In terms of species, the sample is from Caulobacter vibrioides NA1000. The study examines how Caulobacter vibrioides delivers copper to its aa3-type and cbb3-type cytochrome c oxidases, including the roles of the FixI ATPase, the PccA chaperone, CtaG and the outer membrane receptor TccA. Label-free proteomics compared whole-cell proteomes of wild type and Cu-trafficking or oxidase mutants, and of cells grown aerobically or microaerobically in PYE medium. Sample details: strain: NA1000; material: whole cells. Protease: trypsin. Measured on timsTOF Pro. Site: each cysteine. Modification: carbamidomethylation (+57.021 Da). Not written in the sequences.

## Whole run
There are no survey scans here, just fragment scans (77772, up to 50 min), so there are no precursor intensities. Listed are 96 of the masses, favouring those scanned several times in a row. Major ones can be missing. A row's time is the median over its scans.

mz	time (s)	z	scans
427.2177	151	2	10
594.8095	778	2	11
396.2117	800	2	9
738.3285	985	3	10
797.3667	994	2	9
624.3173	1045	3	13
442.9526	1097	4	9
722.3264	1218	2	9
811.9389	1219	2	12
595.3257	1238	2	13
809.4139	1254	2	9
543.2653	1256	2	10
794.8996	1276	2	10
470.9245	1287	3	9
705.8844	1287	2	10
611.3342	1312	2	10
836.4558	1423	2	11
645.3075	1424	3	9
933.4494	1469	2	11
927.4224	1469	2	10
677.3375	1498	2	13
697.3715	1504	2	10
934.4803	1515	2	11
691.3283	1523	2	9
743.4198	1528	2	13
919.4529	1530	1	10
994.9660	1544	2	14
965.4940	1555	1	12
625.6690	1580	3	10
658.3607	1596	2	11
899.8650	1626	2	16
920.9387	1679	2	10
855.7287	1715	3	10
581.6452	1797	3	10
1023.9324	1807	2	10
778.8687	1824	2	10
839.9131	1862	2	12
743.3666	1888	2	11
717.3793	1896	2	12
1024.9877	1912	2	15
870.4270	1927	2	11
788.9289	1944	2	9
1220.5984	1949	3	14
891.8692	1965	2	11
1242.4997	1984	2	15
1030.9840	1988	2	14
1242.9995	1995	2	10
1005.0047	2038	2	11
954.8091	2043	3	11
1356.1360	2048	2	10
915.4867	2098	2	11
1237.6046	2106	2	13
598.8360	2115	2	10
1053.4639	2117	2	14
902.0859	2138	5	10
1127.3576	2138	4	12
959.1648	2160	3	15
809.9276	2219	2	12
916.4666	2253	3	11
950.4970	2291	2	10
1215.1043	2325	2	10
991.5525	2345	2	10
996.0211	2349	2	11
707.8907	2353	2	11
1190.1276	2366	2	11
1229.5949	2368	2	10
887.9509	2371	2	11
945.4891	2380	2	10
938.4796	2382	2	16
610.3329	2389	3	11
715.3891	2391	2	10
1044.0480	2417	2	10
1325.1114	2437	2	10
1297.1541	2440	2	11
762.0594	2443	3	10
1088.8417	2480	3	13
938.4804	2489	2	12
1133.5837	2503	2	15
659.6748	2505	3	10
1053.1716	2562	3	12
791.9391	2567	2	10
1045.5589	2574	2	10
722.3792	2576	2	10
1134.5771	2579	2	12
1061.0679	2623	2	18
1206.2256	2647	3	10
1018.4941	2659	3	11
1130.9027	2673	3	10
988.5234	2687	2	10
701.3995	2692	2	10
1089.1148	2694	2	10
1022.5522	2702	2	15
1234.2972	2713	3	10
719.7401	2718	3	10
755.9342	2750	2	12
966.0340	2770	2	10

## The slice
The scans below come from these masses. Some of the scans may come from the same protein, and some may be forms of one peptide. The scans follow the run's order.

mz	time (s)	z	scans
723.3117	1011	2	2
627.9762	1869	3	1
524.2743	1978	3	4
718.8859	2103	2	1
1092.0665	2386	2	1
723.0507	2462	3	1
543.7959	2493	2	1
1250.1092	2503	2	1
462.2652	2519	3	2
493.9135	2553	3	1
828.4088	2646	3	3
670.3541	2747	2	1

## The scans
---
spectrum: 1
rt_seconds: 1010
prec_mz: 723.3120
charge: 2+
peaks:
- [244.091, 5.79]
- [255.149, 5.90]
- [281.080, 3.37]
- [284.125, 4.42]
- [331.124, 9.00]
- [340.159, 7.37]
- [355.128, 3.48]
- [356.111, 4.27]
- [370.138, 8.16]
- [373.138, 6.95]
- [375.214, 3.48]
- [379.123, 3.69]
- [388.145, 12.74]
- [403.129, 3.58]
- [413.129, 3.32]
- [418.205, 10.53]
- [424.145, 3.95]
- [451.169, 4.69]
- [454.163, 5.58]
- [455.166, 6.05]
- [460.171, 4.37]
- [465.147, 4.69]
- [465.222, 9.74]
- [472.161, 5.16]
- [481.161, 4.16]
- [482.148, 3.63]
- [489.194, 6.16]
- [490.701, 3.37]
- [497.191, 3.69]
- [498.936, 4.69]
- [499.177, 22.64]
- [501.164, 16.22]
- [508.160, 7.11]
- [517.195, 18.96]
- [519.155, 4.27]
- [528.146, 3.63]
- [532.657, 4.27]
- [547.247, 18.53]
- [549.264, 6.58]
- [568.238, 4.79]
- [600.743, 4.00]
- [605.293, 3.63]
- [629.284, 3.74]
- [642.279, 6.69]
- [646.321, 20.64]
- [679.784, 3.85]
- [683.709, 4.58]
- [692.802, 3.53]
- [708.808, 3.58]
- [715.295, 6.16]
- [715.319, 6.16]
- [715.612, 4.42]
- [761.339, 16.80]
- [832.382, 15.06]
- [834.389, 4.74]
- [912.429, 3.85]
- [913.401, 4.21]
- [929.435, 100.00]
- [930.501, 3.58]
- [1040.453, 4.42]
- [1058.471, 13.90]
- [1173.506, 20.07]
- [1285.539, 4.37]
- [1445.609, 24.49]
Assignment: GSQDEPADVEENR
Confidence: 99%
Alternative assignments: -
Ions assigned: 244.091 [int QD], 284.125 [int PAD], 331.124 [int SQD], 355.128 [int QDE-H2O], 370.138 [b4-H2O], 373.138 [int QDE], 388.145 [b4], 418.205 [y3], 460.171 [int SQDE], 465.222 [y8++], 489.194 [a5], 499.177 [b5-H2O], 517.195 [b5], 547.247 [y4], 629.284 [y5-NH3], 642.279 [y11-H2O++], 646.321 [y5], 761.339 [y6], 832.382 [y7], 929.435 [y8], 1040.453 [y9-H2O], 1058.471 [y9], 1173.506 [y10], 1445.609 [precursor]

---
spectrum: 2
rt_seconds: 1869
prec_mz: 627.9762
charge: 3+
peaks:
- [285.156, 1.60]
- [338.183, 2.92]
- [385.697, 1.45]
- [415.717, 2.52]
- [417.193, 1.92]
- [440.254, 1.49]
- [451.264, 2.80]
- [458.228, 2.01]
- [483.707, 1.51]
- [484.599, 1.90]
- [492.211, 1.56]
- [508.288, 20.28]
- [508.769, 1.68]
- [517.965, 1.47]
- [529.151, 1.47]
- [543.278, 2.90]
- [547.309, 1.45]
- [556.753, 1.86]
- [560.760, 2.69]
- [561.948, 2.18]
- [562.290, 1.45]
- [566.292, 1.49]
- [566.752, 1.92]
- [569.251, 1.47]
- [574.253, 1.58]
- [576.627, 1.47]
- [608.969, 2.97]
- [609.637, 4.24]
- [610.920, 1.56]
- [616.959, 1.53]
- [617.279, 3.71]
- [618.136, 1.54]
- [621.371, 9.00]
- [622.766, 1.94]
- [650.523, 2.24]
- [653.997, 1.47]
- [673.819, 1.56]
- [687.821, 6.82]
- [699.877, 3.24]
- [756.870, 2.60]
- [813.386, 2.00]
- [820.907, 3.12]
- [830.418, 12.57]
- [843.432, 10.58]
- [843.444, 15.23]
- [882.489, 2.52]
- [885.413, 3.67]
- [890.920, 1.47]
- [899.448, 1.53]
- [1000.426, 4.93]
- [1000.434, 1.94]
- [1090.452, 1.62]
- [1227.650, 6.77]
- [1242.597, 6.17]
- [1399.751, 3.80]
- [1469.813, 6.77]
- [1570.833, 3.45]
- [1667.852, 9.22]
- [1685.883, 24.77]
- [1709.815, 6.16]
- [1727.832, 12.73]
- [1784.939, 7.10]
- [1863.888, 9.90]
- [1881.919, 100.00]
Assignment: GPSKDREDDFNLGIYR
Confidence: 99%
Alternative assignments: -
Ions assigned: 285.156 [int NLG], 338.183 [y2], 385.697 [b7++], 451.264 [y3], 492.211 [b9-NH3++], 508.288 [y4], 574.253 [b10++], 608.969 [y15+++], 621.371 [y5], 622.766 [b11-NH3++], 687.821 [b12++], 756.870 [y12++], 820.907 [y13++], 882.489 [y7], 885.413 [b8], 1000.434 [b9], 1709.815 [y14-H2O], 1727.832 [y14], 1881.919 [precursor]

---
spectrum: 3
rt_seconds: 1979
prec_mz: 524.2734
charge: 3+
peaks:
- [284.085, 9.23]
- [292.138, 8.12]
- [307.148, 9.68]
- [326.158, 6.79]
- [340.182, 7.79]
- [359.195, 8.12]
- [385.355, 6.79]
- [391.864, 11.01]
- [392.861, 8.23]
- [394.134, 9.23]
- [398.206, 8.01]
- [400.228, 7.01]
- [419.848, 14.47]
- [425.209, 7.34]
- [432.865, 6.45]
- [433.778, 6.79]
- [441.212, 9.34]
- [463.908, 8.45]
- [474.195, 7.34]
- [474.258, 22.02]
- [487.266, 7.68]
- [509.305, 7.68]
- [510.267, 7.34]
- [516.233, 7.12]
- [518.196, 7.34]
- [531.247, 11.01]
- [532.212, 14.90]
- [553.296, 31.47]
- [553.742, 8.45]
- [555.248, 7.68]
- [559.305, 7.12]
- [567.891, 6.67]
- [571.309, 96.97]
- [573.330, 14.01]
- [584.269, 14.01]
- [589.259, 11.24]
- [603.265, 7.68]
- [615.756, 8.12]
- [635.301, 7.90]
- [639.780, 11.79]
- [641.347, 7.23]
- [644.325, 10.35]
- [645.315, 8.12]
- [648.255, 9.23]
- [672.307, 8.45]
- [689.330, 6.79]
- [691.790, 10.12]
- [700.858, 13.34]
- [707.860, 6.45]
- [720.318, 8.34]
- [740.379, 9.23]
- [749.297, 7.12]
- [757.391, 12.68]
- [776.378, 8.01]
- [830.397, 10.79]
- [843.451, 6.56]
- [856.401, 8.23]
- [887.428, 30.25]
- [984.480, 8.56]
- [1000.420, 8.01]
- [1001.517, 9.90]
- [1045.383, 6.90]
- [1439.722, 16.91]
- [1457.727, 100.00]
Assignment: IGLDATDKWPPETK
Confidence: 90%
Alternative assignments: -
Ions assigned: 359.195 [y3-H2O], 474.258 [y4], 553.296 [b6-H2O], 571.309 [b6], 644.325 [y11++], 700.858 [y12++], 757.391 [y6], 1439.722 [y13-H2O], 1457.727 [y13]

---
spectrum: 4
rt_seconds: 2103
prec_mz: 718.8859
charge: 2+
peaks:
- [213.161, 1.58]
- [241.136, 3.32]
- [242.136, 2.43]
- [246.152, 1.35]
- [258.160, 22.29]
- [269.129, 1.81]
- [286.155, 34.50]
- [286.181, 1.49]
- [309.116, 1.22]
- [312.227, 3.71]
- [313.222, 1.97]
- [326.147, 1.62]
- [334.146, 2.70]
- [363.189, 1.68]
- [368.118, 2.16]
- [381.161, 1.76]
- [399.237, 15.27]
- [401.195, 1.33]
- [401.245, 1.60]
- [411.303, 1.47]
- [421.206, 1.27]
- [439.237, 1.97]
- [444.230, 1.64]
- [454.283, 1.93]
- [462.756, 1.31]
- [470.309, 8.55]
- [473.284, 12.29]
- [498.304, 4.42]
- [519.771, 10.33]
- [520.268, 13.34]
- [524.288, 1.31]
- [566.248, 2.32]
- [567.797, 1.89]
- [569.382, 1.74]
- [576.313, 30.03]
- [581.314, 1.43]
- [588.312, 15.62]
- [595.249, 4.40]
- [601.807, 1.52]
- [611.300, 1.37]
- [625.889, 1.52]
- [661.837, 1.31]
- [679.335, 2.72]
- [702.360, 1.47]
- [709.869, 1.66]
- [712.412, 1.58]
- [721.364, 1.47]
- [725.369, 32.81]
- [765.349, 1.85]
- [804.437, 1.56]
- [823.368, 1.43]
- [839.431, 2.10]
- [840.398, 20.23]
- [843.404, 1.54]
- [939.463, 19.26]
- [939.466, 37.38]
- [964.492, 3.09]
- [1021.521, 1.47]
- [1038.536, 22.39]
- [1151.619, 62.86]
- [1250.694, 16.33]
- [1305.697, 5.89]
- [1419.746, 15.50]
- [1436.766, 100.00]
Assignment: WVIVVDHDINAR
Confidence: 99%
Alternative assignments: -
Ions assigned: 213.161 [int VI], 258.160 [a2], 286.155 [b2], 312.227 [int VIV], 363.189 [y6++], 368.118 [int DHD], 399.237 [b3], 473.284 [y4], 498.304 [b4], 519.771 [y9++], 520.268 [y9++ iso1], 567.797 [y10-NH3++], 576.313 [y10++], 588.312 [y5], 712.412 [b6], 725.369 [y6], 823.368 [y7-NH3], 840.398 [y7], 939.463 [y8], 964.492 [b8], 1021.521 [y9-NH3], 1038.536 [y9], 1151.619 [y10], 1250.694 [y11], 1436.766 [precursor]

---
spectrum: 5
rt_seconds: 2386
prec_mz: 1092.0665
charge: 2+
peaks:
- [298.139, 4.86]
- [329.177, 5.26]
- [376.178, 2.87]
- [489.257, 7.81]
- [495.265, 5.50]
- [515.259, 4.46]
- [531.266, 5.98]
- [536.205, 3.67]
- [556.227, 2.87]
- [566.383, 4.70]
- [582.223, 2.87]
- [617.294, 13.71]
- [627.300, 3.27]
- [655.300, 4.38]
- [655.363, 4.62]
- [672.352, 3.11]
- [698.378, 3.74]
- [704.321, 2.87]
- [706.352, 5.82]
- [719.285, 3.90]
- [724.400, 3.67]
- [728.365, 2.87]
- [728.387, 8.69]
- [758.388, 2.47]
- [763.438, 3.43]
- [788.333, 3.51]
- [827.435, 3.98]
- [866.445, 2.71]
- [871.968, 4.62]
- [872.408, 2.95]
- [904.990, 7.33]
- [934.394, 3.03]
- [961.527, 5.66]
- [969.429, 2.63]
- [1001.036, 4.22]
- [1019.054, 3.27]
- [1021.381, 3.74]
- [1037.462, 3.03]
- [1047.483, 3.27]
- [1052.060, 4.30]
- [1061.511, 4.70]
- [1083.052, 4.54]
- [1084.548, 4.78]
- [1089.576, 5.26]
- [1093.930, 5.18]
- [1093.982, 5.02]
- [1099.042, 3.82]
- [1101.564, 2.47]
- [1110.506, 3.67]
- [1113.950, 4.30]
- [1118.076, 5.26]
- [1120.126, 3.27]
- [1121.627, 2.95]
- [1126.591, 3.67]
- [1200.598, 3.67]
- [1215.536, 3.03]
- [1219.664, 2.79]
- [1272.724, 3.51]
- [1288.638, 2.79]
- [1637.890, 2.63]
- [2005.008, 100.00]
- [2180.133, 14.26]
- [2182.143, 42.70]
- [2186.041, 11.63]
Assignment: M(+15.99)VELGASPANITGVVGPCIGPK
Confidence: 90%
Alternative assignments: -
Ions assigned: 617.294 [b6], 704.321 [b7], 728.387 [y7], 827.435 [y8], 872.408 [b9], 969.429 [b10-NH3], 1083.052 [precursor-H2O++], 1200.598 [b12], 1637.890 [y17]

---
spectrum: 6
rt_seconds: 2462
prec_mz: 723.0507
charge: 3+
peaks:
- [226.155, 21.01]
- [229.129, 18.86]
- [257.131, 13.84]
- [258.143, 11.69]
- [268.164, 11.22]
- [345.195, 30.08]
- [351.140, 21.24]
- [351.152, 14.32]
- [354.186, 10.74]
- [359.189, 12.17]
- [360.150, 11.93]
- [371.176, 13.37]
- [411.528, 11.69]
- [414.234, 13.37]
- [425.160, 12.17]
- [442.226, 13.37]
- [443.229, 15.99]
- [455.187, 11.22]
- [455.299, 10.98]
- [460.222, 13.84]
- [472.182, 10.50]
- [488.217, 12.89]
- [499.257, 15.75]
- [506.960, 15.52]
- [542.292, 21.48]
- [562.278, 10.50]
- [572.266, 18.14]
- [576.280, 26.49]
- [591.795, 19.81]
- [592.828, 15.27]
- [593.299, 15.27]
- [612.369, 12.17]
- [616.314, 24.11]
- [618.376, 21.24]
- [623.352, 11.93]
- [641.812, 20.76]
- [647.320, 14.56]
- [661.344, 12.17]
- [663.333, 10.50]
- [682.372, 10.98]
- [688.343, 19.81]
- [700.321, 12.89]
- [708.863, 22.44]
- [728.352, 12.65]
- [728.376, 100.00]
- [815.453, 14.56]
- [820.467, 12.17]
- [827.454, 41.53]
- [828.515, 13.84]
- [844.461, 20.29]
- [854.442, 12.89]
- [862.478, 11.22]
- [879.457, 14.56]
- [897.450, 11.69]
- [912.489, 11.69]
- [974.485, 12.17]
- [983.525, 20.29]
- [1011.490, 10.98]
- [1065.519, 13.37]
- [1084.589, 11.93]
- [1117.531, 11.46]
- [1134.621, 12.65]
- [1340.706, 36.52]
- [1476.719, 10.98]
Compared with scan 5, this peptide measures about 15.99 Da lighter. Recurring here: that scan's y7 and y8. Moved by the same mass: scan 5's b7 to 688.343.
Assignment: MVELGASPANITGVVGPCIGPK
Confidence: 60%
Alternative assignments: anything else [40%]
Ions assigned: 371.176 [int PCI], 414.234 [y8++], 688.343 [b7], 728.376 [y7], 827.454 [y8], 983.525 [y10], 1084.589 [y11], 1340.706 [b14]

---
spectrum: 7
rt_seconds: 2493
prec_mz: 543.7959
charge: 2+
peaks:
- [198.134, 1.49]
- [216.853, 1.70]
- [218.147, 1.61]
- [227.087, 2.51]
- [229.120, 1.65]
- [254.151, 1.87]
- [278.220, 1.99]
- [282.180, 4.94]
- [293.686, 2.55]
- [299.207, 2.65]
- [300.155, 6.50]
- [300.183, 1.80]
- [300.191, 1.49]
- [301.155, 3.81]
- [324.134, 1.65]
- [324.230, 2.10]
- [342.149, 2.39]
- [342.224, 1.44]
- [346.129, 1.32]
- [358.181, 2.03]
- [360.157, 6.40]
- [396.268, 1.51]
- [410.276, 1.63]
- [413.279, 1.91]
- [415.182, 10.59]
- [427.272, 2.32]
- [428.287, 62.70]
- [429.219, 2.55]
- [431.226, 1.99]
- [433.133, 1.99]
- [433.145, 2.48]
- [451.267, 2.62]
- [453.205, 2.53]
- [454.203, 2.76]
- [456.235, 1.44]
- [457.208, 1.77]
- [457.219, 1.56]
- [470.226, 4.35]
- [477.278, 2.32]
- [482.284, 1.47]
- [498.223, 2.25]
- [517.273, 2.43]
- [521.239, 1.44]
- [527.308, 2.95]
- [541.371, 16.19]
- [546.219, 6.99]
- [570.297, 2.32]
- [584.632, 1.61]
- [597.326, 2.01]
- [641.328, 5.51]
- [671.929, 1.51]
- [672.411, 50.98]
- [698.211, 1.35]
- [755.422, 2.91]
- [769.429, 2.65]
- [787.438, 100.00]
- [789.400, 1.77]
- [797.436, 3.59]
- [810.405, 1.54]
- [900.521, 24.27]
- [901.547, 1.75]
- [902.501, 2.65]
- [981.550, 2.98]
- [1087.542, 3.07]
Assignment: DALDMLPLAK
Confidence: 99%
Alternative assignments: -
Ions assigned: 229.120 [int LD], 282.180 [int PLA], 300.155 [b3], 324.230 [int LPL], 360.157 [int LDM], 410.276 [y4-H2O], 415.182 [b4], 428.287 [y4], 477.278 [y9-H2O++], 541.371 [y5], 546.219 [b5], 672.411 [y6], 769.429 [y7-H2O], 787.438 [y7], 900.521 [y8]

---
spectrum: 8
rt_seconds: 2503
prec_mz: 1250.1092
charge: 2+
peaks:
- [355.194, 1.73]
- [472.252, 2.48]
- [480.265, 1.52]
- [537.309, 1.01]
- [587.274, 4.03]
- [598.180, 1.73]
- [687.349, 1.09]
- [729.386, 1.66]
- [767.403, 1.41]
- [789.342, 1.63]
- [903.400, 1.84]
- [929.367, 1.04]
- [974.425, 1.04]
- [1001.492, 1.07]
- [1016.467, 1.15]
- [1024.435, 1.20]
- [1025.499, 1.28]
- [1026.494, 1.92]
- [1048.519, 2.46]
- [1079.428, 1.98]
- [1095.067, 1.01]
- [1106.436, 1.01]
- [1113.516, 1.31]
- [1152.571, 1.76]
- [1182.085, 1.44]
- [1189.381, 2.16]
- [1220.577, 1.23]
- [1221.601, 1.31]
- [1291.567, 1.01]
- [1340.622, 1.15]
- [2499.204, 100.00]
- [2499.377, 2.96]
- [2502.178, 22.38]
Assignment: TPGVICGAM(+15.99)AADCAPVLLVDPEAR
Confidence: 90%
Alternative assignments: -
Ions assigned: 355.194 [b4], 472.252 [y4], 587.274 [y5], 903.400 [b9], 974.425 [b10], 1016.467 [y19++], 1113.516 [y21-H2O++]

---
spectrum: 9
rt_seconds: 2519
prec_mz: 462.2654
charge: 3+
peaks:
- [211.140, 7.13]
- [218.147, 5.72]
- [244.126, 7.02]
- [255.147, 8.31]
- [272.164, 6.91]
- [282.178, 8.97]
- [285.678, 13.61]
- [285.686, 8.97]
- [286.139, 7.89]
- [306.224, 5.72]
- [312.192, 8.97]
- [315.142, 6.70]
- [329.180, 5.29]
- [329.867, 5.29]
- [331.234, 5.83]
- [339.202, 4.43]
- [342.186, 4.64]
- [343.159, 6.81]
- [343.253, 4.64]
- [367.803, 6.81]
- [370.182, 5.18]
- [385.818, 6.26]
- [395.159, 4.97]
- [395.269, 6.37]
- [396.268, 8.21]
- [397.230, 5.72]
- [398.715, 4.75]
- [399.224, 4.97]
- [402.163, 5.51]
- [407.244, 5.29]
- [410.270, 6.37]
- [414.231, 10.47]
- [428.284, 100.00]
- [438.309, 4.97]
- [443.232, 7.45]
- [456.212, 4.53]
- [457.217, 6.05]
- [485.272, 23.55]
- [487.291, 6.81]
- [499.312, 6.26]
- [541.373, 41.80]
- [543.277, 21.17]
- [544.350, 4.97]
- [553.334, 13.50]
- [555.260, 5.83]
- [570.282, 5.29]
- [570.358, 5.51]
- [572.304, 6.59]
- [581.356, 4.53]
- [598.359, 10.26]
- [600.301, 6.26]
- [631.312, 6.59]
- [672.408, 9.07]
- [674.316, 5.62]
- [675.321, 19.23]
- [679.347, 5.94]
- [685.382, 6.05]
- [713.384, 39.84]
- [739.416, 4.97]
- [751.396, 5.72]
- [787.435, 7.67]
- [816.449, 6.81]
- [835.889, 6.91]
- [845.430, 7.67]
Relative to scan 7, this peptide measures about 298.20 Da heavier. Recurring here: that scan's y4, y5, y6 and y7. Moved by the same mass: scan 7's b3 to 598.359 (b6 here), b4 to 713.384 (b7 here).
Assignment: GLKDALDMLPLAK
Confidence: 99%
Alternative assignments: -
Ions assigned: 218.147 [y2], 282.178 [b3-NH3], 331.234 [y3], 342.186 [int MLP], 414.231 [b4], 428.284 [y4], 485.272 [b5], 541.373 [y5], 570.358 [a6], 598.359 [b6], 672.408 [y6], 685.382 [a7], 713.384 [b7], 787.435 [y7]

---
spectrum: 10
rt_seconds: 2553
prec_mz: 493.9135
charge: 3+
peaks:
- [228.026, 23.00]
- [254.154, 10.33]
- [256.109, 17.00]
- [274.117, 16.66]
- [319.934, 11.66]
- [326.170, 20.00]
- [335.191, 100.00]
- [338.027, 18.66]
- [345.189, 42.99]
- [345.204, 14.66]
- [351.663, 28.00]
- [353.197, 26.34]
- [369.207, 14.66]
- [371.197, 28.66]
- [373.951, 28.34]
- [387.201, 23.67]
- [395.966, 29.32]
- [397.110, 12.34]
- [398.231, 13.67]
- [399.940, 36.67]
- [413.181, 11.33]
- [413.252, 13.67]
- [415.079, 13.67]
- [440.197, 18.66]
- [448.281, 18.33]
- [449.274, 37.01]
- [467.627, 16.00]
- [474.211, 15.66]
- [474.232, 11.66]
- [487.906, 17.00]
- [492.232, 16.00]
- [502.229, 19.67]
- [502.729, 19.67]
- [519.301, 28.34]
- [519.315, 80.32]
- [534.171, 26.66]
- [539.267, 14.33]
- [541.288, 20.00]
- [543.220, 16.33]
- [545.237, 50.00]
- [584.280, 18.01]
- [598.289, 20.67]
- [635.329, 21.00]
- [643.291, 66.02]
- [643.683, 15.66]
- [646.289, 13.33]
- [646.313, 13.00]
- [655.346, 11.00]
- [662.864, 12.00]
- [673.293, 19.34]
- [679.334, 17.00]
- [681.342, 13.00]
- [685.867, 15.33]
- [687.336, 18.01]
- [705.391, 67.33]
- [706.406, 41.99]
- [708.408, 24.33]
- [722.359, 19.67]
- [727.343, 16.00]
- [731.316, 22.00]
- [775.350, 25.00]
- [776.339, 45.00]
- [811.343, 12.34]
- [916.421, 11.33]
Assignment: DWKDVMWAISTK
Confidence: 90%
Alternative assignments: -
Ions assigned: 274.117 [a2], 335.191 [y3], 353.197 [y6++], 413.181 [b3-NH3], 448.281 [y4], 487.906 [precursor-H2O+++], 519.315 [y5], 545.237 [b4], 705.391 [y6], 775.350 [b6]

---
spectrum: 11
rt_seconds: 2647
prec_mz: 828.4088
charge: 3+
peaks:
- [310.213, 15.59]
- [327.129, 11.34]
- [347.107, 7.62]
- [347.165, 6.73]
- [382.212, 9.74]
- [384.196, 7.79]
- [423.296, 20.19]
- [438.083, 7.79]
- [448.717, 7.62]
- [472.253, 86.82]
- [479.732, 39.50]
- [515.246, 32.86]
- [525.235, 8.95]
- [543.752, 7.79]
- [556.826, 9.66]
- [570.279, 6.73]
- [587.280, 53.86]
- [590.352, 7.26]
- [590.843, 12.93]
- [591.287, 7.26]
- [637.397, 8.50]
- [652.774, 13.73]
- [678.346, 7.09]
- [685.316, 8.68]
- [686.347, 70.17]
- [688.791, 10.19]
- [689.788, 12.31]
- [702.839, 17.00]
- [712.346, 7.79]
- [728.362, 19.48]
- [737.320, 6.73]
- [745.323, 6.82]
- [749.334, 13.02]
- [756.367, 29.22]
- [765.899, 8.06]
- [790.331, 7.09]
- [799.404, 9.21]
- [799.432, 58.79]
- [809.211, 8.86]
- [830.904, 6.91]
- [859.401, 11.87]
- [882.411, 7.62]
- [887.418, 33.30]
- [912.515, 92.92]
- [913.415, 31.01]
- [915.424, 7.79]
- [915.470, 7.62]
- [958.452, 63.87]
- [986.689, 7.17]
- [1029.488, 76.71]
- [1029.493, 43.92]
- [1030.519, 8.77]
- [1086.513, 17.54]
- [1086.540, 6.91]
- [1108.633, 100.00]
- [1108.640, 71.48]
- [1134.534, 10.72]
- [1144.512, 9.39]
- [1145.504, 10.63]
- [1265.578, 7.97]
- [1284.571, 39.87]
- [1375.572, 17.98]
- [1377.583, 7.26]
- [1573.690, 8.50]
Relative to scan 8, this peptide measures about 16.00 Da lighter. Shared peaks include scan 8's y4 and y5. Shifted by that mass: scan 8's b9 to 887.418.
Assignment: TPGVICGAMAADCAPVLLVDPEAR
Confidence: 98%
Alternative assignments: -
Ions assigned: 310.213 [int PVL], 423.296 [int PVLL], 472.253 [y4], 587.280 [y5], 637.397 [int PVLLVD], 686.347 [y6], 756.367 [b8], 799.432 [y7], 887.418 [b9], 912.515 [y8], 958.452 [b10], 1029.488 [b11], 1108.633 [y10], 1134.534 [y22-NH3++], 1144.512 [b12], 1375.572 [b14]

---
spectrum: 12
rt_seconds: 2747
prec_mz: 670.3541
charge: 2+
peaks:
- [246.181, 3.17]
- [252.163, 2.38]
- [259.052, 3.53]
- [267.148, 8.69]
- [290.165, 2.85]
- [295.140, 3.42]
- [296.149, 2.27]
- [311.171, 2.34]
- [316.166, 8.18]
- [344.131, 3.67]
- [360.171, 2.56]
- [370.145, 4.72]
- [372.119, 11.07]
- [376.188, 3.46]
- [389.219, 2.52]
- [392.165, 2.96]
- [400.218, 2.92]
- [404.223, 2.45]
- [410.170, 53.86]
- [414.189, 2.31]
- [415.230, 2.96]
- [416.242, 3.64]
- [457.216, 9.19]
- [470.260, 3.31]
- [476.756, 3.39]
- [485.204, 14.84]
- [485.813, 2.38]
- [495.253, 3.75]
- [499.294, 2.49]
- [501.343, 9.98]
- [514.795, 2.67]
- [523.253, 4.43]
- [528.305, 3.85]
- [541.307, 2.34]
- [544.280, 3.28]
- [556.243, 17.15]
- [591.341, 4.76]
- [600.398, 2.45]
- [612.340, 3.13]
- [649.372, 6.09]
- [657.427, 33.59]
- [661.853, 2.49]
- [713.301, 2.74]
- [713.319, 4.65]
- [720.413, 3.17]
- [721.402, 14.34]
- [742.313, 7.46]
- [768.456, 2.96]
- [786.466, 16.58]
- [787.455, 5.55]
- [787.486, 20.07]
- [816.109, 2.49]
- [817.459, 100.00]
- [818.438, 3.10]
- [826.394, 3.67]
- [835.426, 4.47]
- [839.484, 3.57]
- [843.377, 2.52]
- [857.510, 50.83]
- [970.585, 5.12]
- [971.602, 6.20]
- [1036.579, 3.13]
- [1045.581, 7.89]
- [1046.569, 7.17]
Assignment: FFDLPAFVLDR
Confidence: 99%
Alternative assignments: -
Ions assigned: 267.148 [a2], 295.140 [b2], 316.166 [int PAF], 376.188 [int FDL], 392.165 [b3-H2O], 410.170 [b3], 523.253 [b4], 649.372 [y5], 661.853 [precursor-NH3++], 720.413 [y6], 817.459 [y7], 1045.581 [y9]

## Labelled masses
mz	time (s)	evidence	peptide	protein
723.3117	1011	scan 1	GSQDEPADVEENR	Purine nucleoside phosphorylase (A0A0H3C4W1)
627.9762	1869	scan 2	GPSKDREDDFNLGIYR	3-polyprenyl-4-hydroxybenzoate decarboxylase (A0A0H3C3A6)
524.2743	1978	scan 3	IGLDATDKWPPETK	3-polyprenyl-4-hydroxybenzoate decarboxylase (A0A0H3C3A6)
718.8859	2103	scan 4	WVIVVDHDINAR	3-polyprenyl-4-hydroxybenzoate decarboxylase (A0A0H3C3A6)
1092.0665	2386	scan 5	M(+15.99)VELGASPANITGVVGPCIGPK	Purine nucleoside phosphorylase (A0A0H3C4W1)
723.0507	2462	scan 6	MVELGASPANITGVVGPCIGPK (uncertain)	Purine nucleoside phosphorylase (A0A0H3C4W1), if the peptide is right
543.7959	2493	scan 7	DALDMLPLAK	3-polyprenyl-4-hydroxybenzoate decarboxylase (A0A0H3C3A6)
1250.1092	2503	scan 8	TPGVICGAM(+15.99)AADCAPVLLVDPEAR	Purine nucleoside phosphorylase (A0A0H3C4W1)
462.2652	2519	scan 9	GLKDALDMLPLAK	3-polyprenyl-4-hydroxybenzoate decarboxylase (A0A0H3C3A6)
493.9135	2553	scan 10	DWKDVMWAISTK	3-polyprenyl-4-hydroxybenzoate decarboxylase (A0A0H3C3A6)
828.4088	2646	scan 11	TPGVICGAMAADCAPVLLVDPEAR	Purine nucleoside phosphorylase (A0A0H3C4W1)
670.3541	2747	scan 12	FFDLPAFVLDR	Purine nucleoside phosphorylase (A0A0H3C4W1)

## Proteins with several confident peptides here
- Scans 1, 5, 8, 11 and 12: 4 peptides of Purine nucleoside phosphorylase (CCNA_00523, A0A0H3C4W1). These scans cover residues 44-56, 102-125, 149-170 and 203-213 of its 261 residues. Scan 6 may belong here too.
- Scans 2, 3, 4, 7, 9 and 10: 6 peptides of 3-polyprenyl-4-hydroxybenzoate decarboxylase (CCNA_00315, A0A0H3C3A6). These scans cover residues 110-122, 175-190, 407-430 and 461-474 of its 509 residues.